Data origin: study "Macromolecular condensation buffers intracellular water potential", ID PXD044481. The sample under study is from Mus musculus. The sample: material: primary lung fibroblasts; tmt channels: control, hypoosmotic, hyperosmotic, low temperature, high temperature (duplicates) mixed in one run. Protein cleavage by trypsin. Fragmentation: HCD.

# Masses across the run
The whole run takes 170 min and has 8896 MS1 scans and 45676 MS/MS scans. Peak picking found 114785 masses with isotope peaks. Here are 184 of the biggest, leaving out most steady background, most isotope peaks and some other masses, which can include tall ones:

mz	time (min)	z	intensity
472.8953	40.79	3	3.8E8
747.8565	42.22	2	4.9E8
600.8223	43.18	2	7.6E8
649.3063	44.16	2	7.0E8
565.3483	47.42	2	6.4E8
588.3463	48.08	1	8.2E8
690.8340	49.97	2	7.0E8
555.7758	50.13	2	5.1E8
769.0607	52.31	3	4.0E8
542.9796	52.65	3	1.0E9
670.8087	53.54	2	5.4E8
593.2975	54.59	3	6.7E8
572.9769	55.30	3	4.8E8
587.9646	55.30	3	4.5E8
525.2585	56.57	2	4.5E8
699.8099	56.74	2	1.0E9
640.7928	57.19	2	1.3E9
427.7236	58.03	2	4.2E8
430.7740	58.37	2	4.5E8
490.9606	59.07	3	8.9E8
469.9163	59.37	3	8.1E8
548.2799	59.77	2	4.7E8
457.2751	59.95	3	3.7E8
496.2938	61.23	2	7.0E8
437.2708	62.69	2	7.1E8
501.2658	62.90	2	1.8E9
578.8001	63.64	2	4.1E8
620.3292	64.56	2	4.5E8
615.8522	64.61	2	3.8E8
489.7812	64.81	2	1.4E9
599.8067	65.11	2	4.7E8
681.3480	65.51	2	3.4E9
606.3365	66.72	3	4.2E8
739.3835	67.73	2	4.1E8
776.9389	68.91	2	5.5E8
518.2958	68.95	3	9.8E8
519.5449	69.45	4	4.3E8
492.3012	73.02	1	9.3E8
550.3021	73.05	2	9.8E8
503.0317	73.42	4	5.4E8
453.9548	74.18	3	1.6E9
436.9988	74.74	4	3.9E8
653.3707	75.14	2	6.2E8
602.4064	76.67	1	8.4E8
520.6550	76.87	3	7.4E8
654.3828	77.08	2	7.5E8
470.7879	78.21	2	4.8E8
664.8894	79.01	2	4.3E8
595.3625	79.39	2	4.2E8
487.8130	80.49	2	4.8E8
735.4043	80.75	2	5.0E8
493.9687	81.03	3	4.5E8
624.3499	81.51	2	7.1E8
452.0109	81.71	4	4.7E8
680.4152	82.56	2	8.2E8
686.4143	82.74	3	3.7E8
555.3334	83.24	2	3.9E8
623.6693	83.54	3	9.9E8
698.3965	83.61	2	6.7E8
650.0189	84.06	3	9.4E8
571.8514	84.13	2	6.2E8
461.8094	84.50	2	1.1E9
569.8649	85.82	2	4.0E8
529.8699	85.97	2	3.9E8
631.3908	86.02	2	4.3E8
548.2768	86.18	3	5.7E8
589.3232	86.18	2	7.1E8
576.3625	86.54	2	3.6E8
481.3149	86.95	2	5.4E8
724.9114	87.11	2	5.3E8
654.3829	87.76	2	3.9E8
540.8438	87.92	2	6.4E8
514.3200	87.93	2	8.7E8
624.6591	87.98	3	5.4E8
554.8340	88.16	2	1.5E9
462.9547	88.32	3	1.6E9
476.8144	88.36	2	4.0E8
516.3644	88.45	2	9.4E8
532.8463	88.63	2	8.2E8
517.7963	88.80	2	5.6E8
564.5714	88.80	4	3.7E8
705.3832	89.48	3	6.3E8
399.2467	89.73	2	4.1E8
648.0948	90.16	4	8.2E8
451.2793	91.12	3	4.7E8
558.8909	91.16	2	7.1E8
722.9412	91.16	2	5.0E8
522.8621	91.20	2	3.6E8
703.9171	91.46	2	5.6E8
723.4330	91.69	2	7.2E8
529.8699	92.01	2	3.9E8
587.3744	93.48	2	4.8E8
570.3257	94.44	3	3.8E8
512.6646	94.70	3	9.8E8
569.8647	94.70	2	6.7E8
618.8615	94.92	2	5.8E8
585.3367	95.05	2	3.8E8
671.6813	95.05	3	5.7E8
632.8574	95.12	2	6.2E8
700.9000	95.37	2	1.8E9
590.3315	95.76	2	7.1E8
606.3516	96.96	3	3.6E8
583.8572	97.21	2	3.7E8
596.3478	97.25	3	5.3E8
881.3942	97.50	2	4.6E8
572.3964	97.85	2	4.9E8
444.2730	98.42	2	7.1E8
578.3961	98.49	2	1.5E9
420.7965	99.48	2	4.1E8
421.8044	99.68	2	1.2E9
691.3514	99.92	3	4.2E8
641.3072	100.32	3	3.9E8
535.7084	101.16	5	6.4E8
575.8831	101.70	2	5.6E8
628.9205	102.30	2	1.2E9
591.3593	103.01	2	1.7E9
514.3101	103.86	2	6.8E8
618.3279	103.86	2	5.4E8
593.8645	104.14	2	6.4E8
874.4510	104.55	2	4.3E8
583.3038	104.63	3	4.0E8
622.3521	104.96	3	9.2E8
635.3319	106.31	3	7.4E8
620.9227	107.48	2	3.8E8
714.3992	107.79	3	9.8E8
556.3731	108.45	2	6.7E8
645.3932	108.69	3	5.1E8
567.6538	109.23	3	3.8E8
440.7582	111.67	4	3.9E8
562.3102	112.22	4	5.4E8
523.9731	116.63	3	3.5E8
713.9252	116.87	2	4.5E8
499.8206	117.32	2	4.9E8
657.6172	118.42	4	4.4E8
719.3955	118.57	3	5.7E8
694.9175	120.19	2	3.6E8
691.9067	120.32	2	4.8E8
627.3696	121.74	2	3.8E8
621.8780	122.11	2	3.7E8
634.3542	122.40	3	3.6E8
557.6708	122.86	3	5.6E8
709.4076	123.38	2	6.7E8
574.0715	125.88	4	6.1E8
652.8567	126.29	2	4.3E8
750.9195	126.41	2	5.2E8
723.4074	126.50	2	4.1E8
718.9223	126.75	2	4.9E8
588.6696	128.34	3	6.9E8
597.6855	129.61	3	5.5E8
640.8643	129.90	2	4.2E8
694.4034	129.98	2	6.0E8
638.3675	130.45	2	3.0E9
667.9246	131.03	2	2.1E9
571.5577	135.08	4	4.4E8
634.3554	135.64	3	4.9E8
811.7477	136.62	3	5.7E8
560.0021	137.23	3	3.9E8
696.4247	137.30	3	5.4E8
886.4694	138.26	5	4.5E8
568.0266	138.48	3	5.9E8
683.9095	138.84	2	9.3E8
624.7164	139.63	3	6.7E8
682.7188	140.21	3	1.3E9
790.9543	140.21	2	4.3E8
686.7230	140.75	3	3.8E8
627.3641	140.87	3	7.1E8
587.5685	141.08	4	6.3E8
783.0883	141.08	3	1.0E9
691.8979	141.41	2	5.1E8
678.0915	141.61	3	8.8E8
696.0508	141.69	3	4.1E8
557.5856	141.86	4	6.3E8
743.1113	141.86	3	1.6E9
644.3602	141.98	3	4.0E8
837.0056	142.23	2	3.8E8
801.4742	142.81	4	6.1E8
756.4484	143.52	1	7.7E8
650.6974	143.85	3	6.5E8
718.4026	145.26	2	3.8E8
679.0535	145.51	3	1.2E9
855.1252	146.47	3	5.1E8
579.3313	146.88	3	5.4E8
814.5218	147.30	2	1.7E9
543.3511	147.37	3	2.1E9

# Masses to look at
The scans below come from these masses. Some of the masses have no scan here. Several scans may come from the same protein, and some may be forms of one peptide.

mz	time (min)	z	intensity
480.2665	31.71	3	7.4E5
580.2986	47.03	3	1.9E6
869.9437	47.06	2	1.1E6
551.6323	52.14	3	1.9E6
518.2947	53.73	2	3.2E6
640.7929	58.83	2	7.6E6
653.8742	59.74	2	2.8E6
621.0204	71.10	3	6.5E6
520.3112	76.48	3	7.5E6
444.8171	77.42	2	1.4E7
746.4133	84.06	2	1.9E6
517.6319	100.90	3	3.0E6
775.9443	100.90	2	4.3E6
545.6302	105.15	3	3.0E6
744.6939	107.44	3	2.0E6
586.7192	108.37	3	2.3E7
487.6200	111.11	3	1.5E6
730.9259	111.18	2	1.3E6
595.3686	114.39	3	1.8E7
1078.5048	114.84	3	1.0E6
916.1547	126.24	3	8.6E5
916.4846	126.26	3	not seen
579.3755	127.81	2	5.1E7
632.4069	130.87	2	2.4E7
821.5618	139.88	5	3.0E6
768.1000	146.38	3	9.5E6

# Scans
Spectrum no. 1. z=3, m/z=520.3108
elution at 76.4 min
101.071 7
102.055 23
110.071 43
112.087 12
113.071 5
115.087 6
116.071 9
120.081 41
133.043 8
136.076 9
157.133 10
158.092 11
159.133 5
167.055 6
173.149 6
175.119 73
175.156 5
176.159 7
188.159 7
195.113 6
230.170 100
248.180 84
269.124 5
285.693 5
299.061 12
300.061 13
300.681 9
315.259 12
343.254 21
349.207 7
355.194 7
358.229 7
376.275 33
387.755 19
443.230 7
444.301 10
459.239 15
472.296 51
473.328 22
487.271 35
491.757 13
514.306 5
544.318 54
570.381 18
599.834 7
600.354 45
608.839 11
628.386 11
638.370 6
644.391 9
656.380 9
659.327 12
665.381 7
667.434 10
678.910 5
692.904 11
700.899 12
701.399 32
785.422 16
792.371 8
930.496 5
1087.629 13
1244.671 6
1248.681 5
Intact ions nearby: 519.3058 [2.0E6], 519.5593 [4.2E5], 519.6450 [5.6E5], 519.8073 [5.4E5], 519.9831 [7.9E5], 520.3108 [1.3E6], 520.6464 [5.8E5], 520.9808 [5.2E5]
Suggested sequence: (tmt)-LEPSELK(tmt)ER (confidence 99%)
Source protein: Serine/arginine repetitive matrix protein 2 (Srrm2, Q8BTI8)
Interpreted peaks:
230.170  cleaved tag
175.119  y1
544.318  y7 2+
472.296  b2
102.055  immonium E
343.254  b1
387.755  y4 2+
785.422  b5
1087.629  y7
112.087  immonium R-NH3
315.259  a1
628.386  b7 2+
158.092  y1-NH3
692.904  b8 2+
608.839  y8 2+
444.301  a2
644.391  y3-NH3
656.380  b4
599.834  y8-H2O 2+
638.370  b4-H2O
514.306  precursor-H2O 3+

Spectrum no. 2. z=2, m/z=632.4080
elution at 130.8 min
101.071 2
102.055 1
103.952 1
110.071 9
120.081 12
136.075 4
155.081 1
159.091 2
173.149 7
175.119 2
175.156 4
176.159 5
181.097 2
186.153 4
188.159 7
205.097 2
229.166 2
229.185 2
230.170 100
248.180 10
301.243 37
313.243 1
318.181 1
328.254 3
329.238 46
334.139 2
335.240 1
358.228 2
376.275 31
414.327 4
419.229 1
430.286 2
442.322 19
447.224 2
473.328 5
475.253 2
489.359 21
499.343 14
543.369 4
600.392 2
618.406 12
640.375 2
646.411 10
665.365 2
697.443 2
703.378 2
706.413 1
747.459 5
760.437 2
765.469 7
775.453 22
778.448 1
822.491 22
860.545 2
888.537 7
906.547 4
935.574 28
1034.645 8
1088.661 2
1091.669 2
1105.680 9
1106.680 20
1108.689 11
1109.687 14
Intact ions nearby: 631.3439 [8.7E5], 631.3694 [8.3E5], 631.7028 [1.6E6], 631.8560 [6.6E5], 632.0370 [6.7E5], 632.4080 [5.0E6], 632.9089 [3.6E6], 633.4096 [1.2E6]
Suggested sequence: (tmt)-VLGFELK(tmt) (confidence 99%)
Source protein: WD repeat, SAM and U-box domain-containing protein 1 (Wdsub1, Q9D0I6)
Interpreted peaks:
230.170  cleaved tag
329.238  b1
301.243  a1
376.275  y1
935.574  y6
822.491  y5
775.453  b5
489.359  y2
442.322  b2
499.343  b3
618.406  y3
120.081  immonium F
646.411  b4
765.469  y4
888.537  b6
747.459  y4-H2O
414.327  a2
334.139  int. GFE
447.224  int. LGFE
600.392  y3-H2O
205.097  int. GF
860.545  a6
318.181  int. LGF
102.055  immonium E

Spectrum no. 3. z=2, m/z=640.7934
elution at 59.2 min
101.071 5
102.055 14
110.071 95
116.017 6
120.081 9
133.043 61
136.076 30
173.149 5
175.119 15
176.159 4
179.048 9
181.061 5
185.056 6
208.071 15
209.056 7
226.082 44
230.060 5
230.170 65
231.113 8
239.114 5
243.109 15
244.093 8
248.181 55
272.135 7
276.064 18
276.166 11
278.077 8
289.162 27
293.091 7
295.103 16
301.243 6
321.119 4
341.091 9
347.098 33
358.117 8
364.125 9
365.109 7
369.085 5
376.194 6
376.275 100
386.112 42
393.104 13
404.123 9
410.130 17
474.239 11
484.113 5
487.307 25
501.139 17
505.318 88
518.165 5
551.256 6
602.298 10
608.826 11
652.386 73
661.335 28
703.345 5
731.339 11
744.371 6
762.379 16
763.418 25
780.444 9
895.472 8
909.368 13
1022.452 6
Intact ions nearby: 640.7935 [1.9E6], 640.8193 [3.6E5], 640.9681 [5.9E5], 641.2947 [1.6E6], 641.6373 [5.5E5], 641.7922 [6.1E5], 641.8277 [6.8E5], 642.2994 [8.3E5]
Suggested sequence: unknown

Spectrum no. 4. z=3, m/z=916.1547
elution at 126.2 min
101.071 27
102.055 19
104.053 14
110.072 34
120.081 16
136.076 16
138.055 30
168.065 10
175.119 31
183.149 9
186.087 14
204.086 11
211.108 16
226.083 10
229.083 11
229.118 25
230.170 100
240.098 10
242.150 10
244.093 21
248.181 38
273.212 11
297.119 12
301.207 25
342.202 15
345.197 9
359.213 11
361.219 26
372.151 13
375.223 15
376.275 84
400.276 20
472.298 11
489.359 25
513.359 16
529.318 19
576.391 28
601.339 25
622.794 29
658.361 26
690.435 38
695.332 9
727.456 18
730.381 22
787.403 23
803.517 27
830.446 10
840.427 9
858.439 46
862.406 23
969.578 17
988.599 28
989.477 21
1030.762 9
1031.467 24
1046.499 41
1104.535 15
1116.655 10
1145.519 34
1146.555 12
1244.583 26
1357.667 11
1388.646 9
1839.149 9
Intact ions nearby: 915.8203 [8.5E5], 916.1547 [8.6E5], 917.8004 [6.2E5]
Suggested sequence: (tmt)-ELEEQMGVNEQLQGQLNSLK(tmt) via the M+1 peak (confidence 98%)
Source protein: Cingulin-like protein 1 (Cgnl1, Q6AW69)
Interpreted peaks:
230.170  cleaved tag
376.275  y1
858.439  b5
1046.499  b7
690.435  y4
576.391  y3
988.599  y7
101.071  immonium Q
803.517  y5
489.359  y2
601.339  b3
730.381  b4
989.477  b6
102.055  immonium E
104.053  immonium M
372.151  int. NEQ
472.298  b2
359.213  b1
830.446  a5
1116.655  y8
1388.646  b10
840.427  b5-H2O

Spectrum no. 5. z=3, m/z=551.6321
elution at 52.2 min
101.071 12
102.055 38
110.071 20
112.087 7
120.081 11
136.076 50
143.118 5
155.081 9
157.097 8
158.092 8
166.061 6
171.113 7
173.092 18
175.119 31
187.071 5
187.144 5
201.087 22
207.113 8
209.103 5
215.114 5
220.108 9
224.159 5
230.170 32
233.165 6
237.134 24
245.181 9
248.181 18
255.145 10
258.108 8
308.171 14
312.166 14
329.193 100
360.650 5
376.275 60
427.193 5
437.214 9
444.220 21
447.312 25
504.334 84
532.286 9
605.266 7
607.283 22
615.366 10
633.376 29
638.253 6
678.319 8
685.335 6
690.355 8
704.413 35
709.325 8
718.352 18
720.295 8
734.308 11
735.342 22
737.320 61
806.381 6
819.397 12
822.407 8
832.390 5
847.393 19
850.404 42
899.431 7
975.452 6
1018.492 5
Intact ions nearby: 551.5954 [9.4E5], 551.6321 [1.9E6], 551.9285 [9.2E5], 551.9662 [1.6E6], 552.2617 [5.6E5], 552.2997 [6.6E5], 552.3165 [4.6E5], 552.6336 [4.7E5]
Suggested sequence: VHAENGELVAEGAK(tmt) (confidence 99%)
Source protein: Dihydropyrimidinase-related protein 5 (Dpysl5, Q9EQF6)
Interpreted peaks:
504.334  y3
737.320  b7
376.275  y1
850.404  b8
102.055  immonium E
704.413  y5
230.170  cleaved tag
633.376  y4
447.312  y2
237.134  b2
110.071  immonium H
308.171  b3
615.366  y4-H2O
437.214  b4
822.407  a8
258.108  int. AEG
720.295  b7-NH3
709.325  a7
224.159  y2 2+
360.650  b7-NH3 2+
832.390  b8-H2O

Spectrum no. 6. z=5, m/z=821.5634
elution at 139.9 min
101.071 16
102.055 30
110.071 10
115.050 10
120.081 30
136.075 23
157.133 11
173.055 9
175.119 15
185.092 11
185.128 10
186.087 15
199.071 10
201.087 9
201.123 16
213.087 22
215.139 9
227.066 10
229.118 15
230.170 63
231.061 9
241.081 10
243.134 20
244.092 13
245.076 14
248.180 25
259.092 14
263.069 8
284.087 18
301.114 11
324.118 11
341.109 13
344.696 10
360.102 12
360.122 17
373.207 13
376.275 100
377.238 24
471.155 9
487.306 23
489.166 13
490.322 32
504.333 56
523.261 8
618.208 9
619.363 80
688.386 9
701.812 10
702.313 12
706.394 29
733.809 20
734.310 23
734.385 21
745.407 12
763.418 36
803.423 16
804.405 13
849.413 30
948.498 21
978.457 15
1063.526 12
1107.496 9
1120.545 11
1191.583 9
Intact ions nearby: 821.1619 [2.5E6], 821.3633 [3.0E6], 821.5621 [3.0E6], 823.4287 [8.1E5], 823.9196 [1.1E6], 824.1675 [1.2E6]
Suggested sequence: no peptide assigned

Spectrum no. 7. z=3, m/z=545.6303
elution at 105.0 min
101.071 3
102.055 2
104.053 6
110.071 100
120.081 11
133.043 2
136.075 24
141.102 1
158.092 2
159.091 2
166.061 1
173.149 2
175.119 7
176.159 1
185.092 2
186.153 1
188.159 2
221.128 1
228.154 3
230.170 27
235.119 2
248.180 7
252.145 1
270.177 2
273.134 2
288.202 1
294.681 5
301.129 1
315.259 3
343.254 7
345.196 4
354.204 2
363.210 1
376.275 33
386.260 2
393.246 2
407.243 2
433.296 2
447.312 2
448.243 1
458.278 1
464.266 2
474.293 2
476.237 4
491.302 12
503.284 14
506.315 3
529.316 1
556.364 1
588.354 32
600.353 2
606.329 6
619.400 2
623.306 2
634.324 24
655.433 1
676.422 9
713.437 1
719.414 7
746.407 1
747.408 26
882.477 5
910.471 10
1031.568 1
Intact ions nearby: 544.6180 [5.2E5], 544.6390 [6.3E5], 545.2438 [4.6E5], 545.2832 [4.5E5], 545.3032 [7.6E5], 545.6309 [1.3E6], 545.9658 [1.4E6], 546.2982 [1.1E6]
Suggested sequence: (tmt)-LC(cam)MLYHPDK(tmt) (confidence 99%)
Source protein: DnaJ homolog subfamily C member 11 (Dnajc11, Q5U458)
Interpreted peaks:
110.071  immonium H
376.275  y1
588.354  y3
230.170  cleaved tag
747.408  b4
634.324  b3
136.075  immonium Y
503.284  b2
491.302  y2
910.471  b5
343.254  b1
719.414  a4
104.053  immonium M
606.329  a3
882.477  a5
294.681  y3 2+
315.259  a1
133.043  immonium C(cam)
273.134  int. YH-CO
235.119  int. HP
354.204  y4-H2O 2+
301.129  int. YH
363.210  y4 2+

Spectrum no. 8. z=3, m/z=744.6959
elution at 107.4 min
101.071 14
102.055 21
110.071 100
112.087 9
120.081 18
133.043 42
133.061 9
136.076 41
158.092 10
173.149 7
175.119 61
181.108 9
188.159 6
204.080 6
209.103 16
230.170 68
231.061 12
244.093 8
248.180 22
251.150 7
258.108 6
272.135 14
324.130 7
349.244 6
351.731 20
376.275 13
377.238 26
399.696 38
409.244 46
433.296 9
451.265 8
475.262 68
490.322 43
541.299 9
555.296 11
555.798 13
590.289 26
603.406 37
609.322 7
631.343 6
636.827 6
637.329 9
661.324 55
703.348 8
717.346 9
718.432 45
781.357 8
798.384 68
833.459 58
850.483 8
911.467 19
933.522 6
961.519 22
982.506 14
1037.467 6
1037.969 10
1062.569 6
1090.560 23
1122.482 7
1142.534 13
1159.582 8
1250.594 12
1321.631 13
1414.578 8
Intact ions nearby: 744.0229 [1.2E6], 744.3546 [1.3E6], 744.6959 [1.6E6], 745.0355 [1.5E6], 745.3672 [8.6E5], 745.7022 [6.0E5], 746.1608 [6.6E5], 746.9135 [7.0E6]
Suggested sequence: (tmt)-FLLDDQEC(cam)AIHADSVNR (confidence 90%)
Source protein: Cingulin-like protein 1 (Cgnl1, Q6AW69)
Interpreted peaks:
110.071  immonium H
230.170  cleaved tag
798.384  y7
475.262  y4
175.119  y1
833.459  b5
661.324  y6
718.432  b4
490.322  b2
133.043  immonium C(cam)
399.696  y7 2+
603.406  b3
377.238  b1
590.289  y5
1090.560  b7
961.519  b6
102.055  immonium E
911.467  y8
120.081  immonium F
209.103  int. HA
982.506  y9
272.135  y2-NH3
101.071  immonium Q
1321.631  b9
1142.534  y10
1250.594  b8
231.061  int. DD
158.092  y1-NH3
181.108  int. HA-CO
112.087  immonium R-NH3
244.093  int. DQ
781.357  y7-NH3
251.150  int. IH
324.130  int. HAD
349.244  a1
933.522  a6
1062.569  a7
258.108  int. QE

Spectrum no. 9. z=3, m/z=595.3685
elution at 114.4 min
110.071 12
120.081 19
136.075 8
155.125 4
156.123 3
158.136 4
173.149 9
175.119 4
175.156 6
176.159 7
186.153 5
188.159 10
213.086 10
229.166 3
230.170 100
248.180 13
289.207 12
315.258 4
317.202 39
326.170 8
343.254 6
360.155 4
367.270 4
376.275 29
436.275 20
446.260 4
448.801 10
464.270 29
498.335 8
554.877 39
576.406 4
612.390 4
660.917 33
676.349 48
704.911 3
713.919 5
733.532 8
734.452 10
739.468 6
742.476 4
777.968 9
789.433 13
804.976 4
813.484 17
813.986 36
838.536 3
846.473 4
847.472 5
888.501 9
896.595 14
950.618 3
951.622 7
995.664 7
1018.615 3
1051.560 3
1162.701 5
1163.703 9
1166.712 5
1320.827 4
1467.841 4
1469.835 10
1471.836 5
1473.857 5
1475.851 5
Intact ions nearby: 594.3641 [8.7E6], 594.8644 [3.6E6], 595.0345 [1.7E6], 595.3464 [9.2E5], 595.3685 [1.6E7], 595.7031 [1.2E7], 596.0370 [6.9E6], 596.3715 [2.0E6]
Suggested sequence: (tmt)-SFPDIVYK(tmt)K(tmt) (confidence 99%)
Source protein: Dihydropyrimidinase-related protein 5 (Dpysl5, Q9EQF6)
Interpreted peaks:
230.170  cleaved tag
676.349  b4
317.202  b1
554.877  y5 2+
660.917  y7 2+
464.270  b2
376.275  y1
436.275  a2
120.081  immonium F
896.595  y3
789.433  b5
289.207  a1
213.086  int. PD
734.452  y8 2+
448.801  y3 2+
888.501  b6
326.170  int. PDI
136.075  immonium Y
498.335  y4 2+
733.532  y2
995.664  y4
446.260  b2-H2O
1320.827  y7
367.270  y2 2+
612.390  y6 2+
360.155  int. FPD
1051.560  b7
704.911  b8 2+

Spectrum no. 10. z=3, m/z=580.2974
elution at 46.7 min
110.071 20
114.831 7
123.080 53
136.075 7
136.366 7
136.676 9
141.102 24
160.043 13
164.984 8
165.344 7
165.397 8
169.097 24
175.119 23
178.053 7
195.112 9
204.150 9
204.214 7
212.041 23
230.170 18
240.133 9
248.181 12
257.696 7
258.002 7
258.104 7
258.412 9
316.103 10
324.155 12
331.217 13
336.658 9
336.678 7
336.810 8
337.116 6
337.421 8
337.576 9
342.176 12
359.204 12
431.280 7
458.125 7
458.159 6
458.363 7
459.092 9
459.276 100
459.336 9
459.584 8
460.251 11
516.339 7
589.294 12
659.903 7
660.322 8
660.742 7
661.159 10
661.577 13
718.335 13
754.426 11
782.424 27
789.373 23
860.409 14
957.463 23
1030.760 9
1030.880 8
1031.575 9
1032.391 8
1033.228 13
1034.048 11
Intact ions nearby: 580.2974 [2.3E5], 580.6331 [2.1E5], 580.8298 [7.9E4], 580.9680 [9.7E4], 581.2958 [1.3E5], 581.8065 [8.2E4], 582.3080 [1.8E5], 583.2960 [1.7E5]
Suggested sequence: (tmt)-TQPPEPAAEETPSR (confidence 99%)
Source protein: Protein ELYS (Ahctf1, Q8CJF7)
Interpreted peaks:
459.276  b2
782.424  b5
957.463  y9
175.119  y1
789.373  y7
230.170  cleaved tag
860.409  y8
331.217  b1
718.335  y6
342.176  y3-NH3
324.155  int. PPE
359.204  y3
589.294  y5
754.426  a5
460.251  y4
240.133  int. PAA
431.280  a2

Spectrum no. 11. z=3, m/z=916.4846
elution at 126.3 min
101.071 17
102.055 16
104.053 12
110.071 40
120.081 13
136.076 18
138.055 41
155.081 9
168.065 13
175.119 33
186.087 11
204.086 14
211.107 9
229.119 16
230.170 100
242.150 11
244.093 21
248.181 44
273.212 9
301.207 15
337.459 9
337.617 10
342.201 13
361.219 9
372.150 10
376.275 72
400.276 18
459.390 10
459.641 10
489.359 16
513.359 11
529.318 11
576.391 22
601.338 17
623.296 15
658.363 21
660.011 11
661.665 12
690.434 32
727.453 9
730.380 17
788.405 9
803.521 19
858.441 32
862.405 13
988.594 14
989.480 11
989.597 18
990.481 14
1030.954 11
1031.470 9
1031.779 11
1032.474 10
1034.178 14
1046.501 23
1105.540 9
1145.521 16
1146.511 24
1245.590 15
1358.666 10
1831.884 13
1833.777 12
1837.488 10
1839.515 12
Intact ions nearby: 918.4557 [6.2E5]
Suggested sequence: (tmt)-ELEEQMGVN(deam)EQLQGQLNSLK(tmt) via the M+1 peak (confidence 50%); or (tmt)-ELEEQMGVNEQLQGQLNSLK(tmt) via the M+2 peak (confidence 15%); or (tmt)-ELEEQMGVNEQ(deam)LQGQLNSLK(tmt) via the M+1 peak (confidence 10%); or (tmt)-ELEEQMGVNEQLQ(deam)GQLNSLK(tmt) via the M+1 peak (confidence 10%); or none of these (confidence 15%)
A deamidated peptide is hard to tell from a heavier isotope of the unmodified one.
Source protein: Cingulin-like protein 1 (Cgnl1, Q6AW69)
Interpreted peaks under the best match:
230.170  cleaved tag
376.275  y1
858.441  b5
690.434  y4
1046.501  b7
576.391  y3
803.521  y5
989.597  y7 iso1
601.338  b3
101.071  immonium Q
730.380  b4
489.359  y2
102.055  immonium E
990.481  b6 iso1
988.594  y7
104.053  immonium M
989.480  b6

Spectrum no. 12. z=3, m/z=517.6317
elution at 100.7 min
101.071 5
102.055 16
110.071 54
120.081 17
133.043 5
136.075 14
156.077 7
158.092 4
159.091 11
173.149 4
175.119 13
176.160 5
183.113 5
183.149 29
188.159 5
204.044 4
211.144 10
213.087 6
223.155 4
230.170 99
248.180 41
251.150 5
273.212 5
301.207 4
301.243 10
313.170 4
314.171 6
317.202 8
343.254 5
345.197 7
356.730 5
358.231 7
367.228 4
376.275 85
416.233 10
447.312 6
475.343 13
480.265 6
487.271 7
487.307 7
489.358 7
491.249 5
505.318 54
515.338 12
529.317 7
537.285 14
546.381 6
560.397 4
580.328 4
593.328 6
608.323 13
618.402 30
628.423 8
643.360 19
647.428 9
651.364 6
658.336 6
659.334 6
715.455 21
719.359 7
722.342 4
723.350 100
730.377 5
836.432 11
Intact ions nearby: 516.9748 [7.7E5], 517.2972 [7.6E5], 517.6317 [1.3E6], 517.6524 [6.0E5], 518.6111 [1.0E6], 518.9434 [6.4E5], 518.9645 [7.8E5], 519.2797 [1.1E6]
Suggested sequence: (tmt)-SYGADLPLEK(tmt) (confidence 99%)
Source protein: Peroxisomal acyl-coenzyme A oxidase 3 (Acox3, Q9EPL9)
Interpreted peaks:
723.350  b5
230.170  cleaved tag
376.275  y1
505.318  y2
618.402  y3
715.455  y4
102.055  immonium E
136.075  immonium Y
537.285  b3
608.323  b4
836.432  b6
317.202  b1
358.231  y4 2+
487.307  y2-H2O
480.265  b2
580.328  a4

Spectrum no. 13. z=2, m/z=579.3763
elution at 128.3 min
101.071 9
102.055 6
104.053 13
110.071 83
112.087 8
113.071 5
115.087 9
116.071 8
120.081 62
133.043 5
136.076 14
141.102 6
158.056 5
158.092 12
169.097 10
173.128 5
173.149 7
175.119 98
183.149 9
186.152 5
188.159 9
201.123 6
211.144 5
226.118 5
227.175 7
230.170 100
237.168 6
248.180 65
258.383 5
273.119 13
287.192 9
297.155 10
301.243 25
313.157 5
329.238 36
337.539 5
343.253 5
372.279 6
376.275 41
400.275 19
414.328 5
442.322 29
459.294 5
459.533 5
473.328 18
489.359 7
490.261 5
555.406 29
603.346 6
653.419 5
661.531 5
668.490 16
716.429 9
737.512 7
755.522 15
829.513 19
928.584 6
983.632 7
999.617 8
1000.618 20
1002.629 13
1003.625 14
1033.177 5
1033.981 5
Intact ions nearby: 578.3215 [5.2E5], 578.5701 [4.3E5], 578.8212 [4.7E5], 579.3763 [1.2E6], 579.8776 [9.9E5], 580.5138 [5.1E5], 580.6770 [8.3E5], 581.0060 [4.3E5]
Suggested sequence: (tmt)-VIILSLDR (confidence 99%)
Source protein: Eukaryotic translation initiation factor 4 gamma 2 (Eif4g2, Q62448)
Interpreted peaks:
230.170  cleaved tag
175.119  y1
329.238  b1
442.322  b2
555.406  b3
301.243  a1
829.513  y7
668.490  b4
755.522  b5
273.119  y2-NH3
158.092  y1-NH3
716.429  y6
112.087  immonium R-NH3
737.512  b5-H2O
983.632  b7
603.346  y5
414.328  a2
490.261  y4

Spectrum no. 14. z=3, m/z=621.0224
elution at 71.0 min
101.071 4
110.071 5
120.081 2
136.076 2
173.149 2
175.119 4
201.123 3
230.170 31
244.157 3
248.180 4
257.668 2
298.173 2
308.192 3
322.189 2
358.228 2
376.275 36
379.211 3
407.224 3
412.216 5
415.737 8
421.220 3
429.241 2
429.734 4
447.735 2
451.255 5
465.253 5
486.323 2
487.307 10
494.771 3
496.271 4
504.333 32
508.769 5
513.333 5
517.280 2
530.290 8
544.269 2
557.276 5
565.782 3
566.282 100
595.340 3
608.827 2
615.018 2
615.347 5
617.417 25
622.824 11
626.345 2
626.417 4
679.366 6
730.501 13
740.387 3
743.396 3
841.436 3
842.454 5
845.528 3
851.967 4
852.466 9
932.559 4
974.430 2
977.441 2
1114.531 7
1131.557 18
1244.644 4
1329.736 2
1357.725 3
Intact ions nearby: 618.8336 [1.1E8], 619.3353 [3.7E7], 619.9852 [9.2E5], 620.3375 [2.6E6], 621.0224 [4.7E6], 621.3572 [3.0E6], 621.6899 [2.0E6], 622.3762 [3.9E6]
Suggested sequence: (tmt)-QRENTASDILQK(tmt) (confidence 99%)
Source protein: DnaJ homolog subfamily C member 11 (Dnajc11, Q5U458)
Interpreted peaks:
566.282  b8 2+
376.275  y1
504.333  y2
230.170  cleaved tag
617.417  y3
1131.557  b8
730.501  y4
622.824  b9 2+
487.307  y2-NH3
1114.531  b8-NH3
679.366  b10 2+
557.276  b8-H2O 2+
465.253  b6 2+
615.347  precursor-NH3 3+
508.769  b7 2+
932.559  y6
429.734  b5 2+
101.071  immonium Q
1244.644  b9
244.157  y2-NH3 2+
841.436  b5-NH3
740.387  b4-NH3
743.396  b11 2+
421.220  b5-NH3 2+
845.528  y5
379.211  b4 2+
1357.725  b10
486.323  y2-H2O
615.018  precursor-H2O 3+
257.668  b2 2+
1329.736  a10
358.228  b1
322.189  b3 2+
626.345  b3-NH3

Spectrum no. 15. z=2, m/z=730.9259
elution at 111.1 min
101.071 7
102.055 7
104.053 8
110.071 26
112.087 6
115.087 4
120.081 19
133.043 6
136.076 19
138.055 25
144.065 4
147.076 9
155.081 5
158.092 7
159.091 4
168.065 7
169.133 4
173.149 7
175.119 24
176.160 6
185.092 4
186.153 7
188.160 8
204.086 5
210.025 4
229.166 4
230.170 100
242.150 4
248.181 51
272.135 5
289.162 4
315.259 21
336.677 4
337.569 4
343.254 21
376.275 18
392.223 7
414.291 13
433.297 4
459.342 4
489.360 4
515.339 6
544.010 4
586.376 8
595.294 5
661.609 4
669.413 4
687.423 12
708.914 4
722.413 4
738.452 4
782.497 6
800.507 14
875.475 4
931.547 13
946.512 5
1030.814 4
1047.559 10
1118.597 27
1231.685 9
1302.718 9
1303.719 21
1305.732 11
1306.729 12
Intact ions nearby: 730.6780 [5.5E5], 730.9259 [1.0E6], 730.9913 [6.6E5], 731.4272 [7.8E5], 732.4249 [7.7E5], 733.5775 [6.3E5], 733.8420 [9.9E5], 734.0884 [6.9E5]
Suggested sequence: (tmt)-IATATLMLQNR (confidence 99%)
Source protein: Cingulin-like protein 1 (Cgnl1, Q6AW69)
Interpreted peaks:
230.170  cleaved tag
1118.597  y10
175.119  y1
315.259  a1
343.254  b1
800.507  b6
931.547  b7
414.291  b2
687.423  b5
1047.559  y9
104.053  immonium M
586.376  b4
101.071  immonium Q
158.092  y1-NH3
782.497  b6-H2O
515.339  b3
112.087  immonium R-NH3
946.512  y8
272.135  y2-NH3
875.475  y7
669.413  b5-H2O
722.413  precursor-NH3 2+
289.162  y2

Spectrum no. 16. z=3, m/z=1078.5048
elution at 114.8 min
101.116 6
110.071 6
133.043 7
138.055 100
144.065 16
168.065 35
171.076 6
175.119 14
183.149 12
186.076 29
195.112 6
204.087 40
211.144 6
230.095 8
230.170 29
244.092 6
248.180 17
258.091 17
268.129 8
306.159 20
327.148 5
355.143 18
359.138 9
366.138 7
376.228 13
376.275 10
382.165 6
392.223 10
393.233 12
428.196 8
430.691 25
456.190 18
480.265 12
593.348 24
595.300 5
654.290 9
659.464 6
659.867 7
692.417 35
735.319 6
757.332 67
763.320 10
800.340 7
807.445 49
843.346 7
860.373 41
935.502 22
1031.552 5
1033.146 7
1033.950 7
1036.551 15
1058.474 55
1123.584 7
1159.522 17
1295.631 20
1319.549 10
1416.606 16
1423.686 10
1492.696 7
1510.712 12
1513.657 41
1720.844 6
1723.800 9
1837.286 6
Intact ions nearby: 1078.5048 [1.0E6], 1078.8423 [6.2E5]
Suggested sequence: (tmt)-YSLVDQTSGDQSPLPPC(cam)TPTPPC(cam)AEMR (confidence 99%)
Source protein: Tyrosine-protein phosphatase non-receptor type 11 (Ptpn11, P35235)
Interpreted peaks:
757.332  y13 2+
1058.474  y9
807.445  b5
1513.657  y13
860.373  y7
692.417  b4
230.170  cleaved tag
430.691  y7 2+
593.348  b3
935.502  b6
306.159  y2
1295.631  b10
456.190  int. PPC(cam)T
355.143  int. PPC(cam)
1159.522  y10
258.091  int. PC(cam)
1416.606  y12
1036.551  b7
175.119  y1
480.265  b2
183.149  int. PL-CO
1510.712  b12
393.233  b1
763.320  y6
1319.549  y11
1423.686  b11
654.290  int. PPC(cam)TPT
359.138  int. PC(cam)T
1723.800  y15
230.095  int. PC(cam)-CO
1123.584  b8
133.043  immonium C(cam)
843.346  y7-NH3
211.144  int. PL
1720.844  b14
244.092  int. DQ
195.112  int. PP
382.165  y6 2+

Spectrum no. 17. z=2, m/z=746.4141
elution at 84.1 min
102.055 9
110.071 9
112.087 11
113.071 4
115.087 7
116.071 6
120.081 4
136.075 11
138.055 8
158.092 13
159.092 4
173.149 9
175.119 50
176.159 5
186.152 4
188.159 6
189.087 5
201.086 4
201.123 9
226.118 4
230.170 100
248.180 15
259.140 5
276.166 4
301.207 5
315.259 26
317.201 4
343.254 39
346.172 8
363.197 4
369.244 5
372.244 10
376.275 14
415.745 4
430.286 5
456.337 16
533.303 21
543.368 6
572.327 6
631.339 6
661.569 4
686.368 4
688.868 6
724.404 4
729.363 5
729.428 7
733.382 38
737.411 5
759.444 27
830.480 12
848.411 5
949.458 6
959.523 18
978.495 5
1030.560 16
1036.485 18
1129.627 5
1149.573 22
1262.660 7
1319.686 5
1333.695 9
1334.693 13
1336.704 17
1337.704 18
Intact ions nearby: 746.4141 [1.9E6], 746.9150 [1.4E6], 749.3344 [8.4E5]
Suggested sequence: (tmt)-LLSTDAEAVSTR (confidence 99%)
Source protein: Transcription initiation factor TFIID subunit 7 (Taf7, Q9R1C0)
Interpreted peaks:
230.170  cleaved tag
175.119  y1
343.254  b1
733.382  y7
759.444  b5
315.259  a1
1149.573  y11
533.303  y5
1036.485  y10
959.523  b7
456.337  b2
1030.560  b8
158.092  y1-NH3
830.480  b6
112.087  immonium R-NH3
102.055  immonium E
201.123  int. LS
346.172  y3-NH3
543.368  b3
949.458  y9
737.411  precursor-H2O 2+
848.411  y8
259.140  y2-NH3
1129.627  b9
189.087  int. ST
276.166  y2
201.086  int. AE
363.197  y3

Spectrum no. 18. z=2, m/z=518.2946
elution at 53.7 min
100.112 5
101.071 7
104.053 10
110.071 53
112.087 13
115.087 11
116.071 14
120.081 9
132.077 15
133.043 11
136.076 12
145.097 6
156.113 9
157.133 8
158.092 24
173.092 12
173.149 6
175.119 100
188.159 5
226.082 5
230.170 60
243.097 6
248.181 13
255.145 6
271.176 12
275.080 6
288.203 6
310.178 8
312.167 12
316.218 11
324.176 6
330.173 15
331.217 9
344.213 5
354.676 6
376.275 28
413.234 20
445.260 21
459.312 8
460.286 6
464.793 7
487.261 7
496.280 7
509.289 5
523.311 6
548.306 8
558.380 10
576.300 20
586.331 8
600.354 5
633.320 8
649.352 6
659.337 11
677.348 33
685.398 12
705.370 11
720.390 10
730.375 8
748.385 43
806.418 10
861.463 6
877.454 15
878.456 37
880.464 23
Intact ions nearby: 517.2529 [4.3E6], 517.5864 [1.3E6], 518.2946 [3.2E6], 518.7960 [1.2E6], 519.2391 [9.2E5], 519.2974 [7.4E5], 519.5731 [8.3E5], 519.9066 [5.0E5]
Suggested sequence: (tmt)-TNMTAIR (confidence 99%)
Source protein: Cingulin-like protein 1 (Cgnl1, Q6AW69)
Interpreted peaks:
175.119  y1
230.170  cleaved tag
748.385  b5
677.348  b4
158.092  y1-NH3
445.260  b2
576.300  b3
112.087  immonium R-NH3
271.176  y2-NH3
705.370  y6
659.337  b4-H2O
720.390  a5
104.053  immonium M
331.217  b1
730.375  b5-H2O
548.306  a3
460.286  y4
288.203  y2
649.352  a4
861.463  b6
509.289  precursor-H2O 2+

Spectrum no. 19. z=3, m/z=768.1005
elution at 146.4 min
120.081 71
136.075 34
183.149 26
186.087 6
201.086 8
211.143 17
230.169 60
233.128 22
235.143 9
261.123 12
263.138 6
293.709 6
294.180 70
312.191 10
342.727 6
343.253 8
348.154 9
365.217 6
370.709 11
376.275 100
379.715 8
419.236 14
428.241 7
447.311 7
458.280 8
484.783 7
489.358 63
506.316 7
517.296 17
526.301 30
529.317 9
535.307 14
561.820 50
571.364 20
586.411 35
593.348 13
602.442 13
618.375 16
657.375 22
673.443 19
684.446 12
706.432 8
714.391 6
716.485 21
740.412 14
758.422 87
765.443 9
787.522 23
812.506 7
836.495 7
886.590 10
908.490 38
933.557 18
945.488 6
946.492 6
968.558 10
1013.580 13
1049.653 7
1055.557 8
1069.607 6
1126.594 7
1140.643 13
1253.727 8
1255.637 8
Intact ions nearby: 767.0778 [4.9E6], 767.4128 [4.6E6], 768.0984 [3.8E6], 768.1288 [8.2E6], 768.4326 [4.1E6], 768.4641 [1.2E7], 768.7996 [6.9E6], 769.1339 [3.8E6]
Suggested sequence: (tmt)-LYSLSDFAELPYSPLK(tmt) via the M+1 peak (confidence 99%)
Source protein: WD repeat, SAM and U-box domain-containing protein 1 (Wdsub1, Q9D0I6)
Interpreted peaks:
376.275  y1
120.081  immonium F
489.358  y2
230.169  cleaved tag
908.490  b6
586.411  y3
136.075  immonium Y
673.443  y4
933.557  y6
593.348  b3
348.154  int. FAE
458.280  y6-H2O 2+
343.253  b1
706.432  b4
1055.557  b7
1255.637  b9
506.316  b2
1126.594  b8
293.709  y3 2+

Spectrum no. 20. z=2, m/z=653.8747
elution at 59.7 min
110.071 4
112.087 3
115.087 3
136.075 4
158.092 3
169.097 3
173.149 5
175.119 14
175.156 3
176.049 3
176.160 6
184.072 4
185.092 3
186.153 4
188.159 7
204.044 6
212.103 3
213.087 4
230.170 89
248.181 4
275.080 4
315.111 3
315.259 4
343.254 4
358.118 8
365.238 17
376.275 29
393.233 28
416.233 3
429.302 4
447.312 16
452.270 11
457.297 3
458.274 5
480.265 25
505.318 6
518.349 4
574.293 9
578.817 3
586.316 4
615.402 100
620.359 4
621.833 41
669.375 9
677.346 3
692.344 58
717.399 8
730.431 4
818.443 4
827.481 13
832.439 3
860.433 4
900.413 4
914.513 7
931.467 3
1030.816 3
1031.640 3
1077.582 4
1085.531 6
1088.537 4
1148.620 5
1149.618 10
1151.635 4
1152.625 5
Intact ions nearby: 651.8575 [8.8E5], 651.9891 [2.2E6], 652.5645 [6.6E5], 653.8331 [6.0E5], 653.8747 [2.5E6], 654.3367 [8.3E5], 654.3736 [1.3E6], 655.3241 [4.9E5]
Suggested sequence: (tmt)-YSPDPAAK(tmt) (confidence 99%)
Source protein: Lymphocyte antigen 75 (Ly75, Q60767)
Interpreted peaks:
615.402  y4
230.170  cleaved tag
692.344  b4
376.275  y1
393.233  b1
480.265  b2
365.238  a1
447.312  y2
827.481  y6
452.270  a2
914.513  y7
860.433  b6
518.349  y3
136.075  immonium Y
213.087  int. PD
429.302  y2-H2O
730.431  y5
931.467  b7
185.092  int. SP
832.439  a6
169.097  int. PA

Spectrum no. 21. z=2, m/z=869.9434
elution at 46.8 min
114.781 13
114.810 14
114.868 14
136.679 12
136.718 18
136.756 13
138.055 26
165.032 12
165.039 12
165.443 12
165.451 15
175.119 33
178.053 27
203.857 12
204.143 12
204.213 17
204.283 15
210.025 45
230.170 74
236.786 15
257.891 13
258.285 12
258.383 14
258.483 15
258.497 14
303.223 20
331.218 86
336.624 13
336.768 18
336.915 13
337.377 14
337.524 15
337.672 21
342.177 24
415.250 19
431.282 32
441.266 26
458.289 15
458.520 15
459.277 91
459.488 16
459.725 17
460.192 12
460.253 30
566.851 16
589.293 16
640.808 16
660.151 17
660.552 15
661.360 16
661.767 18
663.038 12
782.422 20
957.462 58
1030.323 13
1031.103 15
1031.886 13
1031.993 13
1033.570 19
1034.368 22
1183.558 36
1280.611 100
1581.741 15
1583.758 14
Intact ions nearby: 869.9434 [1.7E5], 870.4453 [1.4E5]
Same neutral mass as scan 10, at another charge and at about the same time. Recurring here: scan 10's b1, b2, b5, y1, y4, y5 and y9.
Suggested sequence: (tmt)-TQPPEPAAEETPSR (confidence 99%)
Source protein: Protein ELYS (Ahctf1, Q8CJF7)
Interpreted peaks:
1280.611  y12
459.277  b2
331.218  b1
230.170  cleaved tag
957.462  y9
1183.558  y11
175.119  y1
431.282  a2
460.253  y4
441.266  b2-H2O
342.177  y3-NH3
782.422  b5
303.223  a1
640.808  y12 2+
589.293  y5

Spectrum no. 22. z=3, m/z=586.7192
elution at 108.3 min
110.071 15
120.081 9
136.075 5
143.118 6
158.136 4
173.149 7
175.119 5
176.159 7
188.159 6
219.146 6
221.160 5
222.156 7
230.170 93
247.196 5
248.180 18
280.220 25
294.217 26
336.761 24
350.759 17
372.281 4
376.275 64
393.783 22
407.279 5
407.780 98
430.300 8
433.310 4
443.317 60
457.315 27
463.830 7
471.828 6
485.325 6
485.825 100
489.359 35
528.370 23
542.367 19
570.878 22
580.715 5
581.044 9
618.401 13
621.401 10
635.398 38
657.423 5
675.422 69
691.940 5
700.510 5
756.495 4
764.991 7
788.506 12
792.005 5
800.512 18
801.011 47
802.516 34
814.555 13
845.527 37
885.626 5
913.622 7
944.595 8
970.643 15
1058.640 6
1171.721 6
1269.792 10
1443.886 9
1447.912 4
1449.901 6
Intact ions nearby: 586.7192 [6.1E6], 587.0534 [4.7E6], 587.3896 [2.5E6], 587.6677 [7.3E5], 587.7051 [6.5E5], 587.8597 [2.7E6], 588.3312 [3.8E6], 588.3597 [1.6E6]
Suggested sequence: (tmt)-K(tmt)INVGIGEIK(tmt) (confidence 99%)
Source protein: Protein wntless homolog (Wls, Q6DID7)
Interpreted peaks:
485.825  b5 2+
407.780  b3 2+
230.170  cleaved tag
675.422  y4
376.275  y1
635.398  b8 2+
845.527  y6
489.359  y2
457.315  b4 2+
294.217  b1 2+
570.878  b7 2+
542.367  b6 2+
350.759  b2 2+
970.643  b5
618.401  y3
814.555  b3
788.506  y5
1269.792  b8
581.044  precursor-NH3 3+
944.595  y7
913.622  b4
1058.640  y8
1171.721  y9
691.940  b9 2+
885.626  a4
700.510  b2
580.715  precursor-H2O 3+

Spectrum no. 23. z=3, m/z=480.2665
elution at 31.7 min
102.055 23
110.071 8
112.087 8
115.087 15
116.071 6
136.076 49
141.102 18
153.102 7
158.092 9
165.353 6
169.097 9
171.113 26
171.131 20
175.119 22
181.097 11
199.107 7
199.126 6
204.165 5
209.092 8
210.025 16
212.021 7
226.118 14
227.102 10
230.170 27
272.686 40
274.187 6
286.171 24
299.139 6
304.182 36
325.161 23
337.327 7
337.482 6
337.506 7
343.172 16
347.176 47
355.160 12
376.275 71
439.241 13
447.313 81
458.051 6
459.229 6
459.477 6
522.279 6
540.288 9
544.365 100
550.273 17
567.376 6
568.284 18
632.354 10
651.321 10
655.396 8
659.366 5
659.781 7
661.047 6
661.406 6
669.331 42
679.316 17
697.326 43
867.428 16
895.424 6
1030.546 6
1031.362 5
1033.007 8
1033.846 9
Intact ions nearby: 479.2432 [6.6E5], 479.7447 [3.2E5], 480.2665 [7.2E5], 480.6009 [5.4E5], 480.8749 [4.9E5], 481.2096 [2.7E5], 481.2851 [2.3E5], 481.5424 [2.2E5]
Suggested sequence: EGRPQEPTPAK(tmt) (confidence 99%)
Source protein: Serine/arginine repetitive matrix protein 2 (Srrm2, Q8BTI8)
Interpreted peaks:
544.365  y3
447.313  y2
376.275  y1
697.326  b6
669.331  a6
272.686  y3 2+
230.170  cleaved tag
171.113  int. PT-CO
325.161  b3-H2O
102.055  a1
568.284  b5
141.102  int. PA-CO
550.273  b5-H2O
679.316  b6-H2O
867.428  a8
343.172  b3
226.118  int. PQ
439.241  int. GRPQ
355.160  int. PQE
181.097  int. PT-H2O
227.102  int. EP
169.097  int. PA
540.288  a5
112.087  immonium R-NH3
209.092  int. EP-H2O
199.107  int. PT
895.424  b8

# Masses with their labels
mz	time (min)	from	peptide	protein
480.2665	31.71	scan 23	EGRPQEPTPAK(tmt)	Srrm2
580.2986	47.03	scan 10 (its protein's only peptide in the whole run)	(tmt)-TQPPEPAAEETPSR	Ahctf1 (rests on one peptide)
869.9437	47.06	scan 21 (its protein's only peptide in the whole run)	(tmt)-TQPPEPAAEETPSR	Ahctf1 (rests on one peptide)
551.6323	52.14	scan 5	VHAENGELVAEGAK(tmt)	Dpysl5
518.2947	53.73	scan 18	(tmt)-TNMTAIR	Cgnl1
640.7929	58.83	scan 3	unlabelled	-
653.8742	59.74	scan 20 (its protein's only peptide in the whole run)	(tmt)-YSPDPAAK(tmt)	Ly75 (rests on one peptide)
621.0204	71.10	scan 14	(tmt)-QRENTASDILQK(tmt)	Dnajc11
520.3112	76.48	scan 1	(tmt)-LEPSELK(tmt)ER	Srrm2
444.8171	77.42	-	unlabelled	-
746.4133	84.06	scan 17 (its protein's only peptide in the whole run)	(tmt)-LLSTDAEAVSTR	Taf7 (rests on one peptide)
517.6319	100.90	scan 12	(tmt)-SYGADLPLEK(tmt)	Acox3
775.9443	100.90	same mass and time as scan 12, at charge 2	(tmt)-SYGADLPLEK(tmt)	Acox3
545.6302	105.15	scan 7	(tmt)-LC(cam)MLYHPDK(tmt)	Dnajc11
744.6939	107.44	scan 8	(tmt)-FLLDDQEC(cam)AIHADSVNR	Cgnl1
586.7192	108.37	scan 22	(tmt)-K(tmt)INVGIGEIK(tmt)	Wls
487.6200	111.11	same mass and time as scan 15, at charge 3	(tmt)-IATATLMLQNR	Cgnl1
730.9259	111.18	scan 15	(tmt)-IATATLMLQNR	Cgnl1
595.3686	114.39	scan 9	(tmt)-SFPDIVYK(tmt)K(tmt)	Dpysl5
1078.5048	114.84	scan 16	(tmt)-YSLVDQTSGDQSPLPPC(cam)TPTPPC(cam)AEMR	Ptpn11
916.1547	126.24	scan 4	(tmt)-ELEEQMGVNEQLQGQLNSLK(tmt) via the M+1 peak	Cgnl1
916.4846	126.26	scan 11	(tmt)-ELEEQMGVN(deam)EQLQGQLNSLK(tmt) via the M+1 peak (uncertain)	Cgnl1
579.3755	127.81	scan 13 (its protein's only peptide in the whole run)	(tmt)-VIILSLDR	Eif4g2 (rests on one peptide)
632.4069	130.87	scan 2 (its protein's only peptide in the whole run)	(tmt)-VLGFELK(tmt)	Wdsub1 (rests on one peptide)
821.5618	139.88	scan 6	unlabelled	-
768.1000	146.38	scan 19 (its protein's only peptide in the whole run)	(tmt)-LYSLSDFAELPYSPLK(tmt) via the M+1 peak	Wdsub1 (rests on one peptide)

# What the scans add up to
- Scans 1 and 23: 2 peptides of Serine/arginine repetitive matrix protein 2 (Srrm2, Q8BTI8). These scans cover residues 1124-1132 and 2546-2556 of its 2703 residues.
- Scans 2 and 19: 2 peptides of WD repeat, SAM and U-box domain-containing protein 1 (Wdsub1, Q9D0I6). These scans cover residues 36-51 and 223-229 of its 474 residues.
- Scans 4, 8, 11, 15 and 18: 4 peptides of Cingulin-like protein 1 (Cgnl1, Q6AW69). These scans cover residues 212-218, 313-329, 495-505 and 1231-1250 of its 1297 residues.
- Scans 5 and 9: 2 peptides of Dihydropyrimidinase-related protein 5 (Dpysl5, Q9EQF6). These scans cover residues 190-203 and 466-474 of its 564 residues.
- Scans 7 and 14: 2 peptides of DnaJ homolog subfamily C member 11 (Dnajc11, Q5U458). These scans cover residues 37-45 and 423-434 of its 559 residues.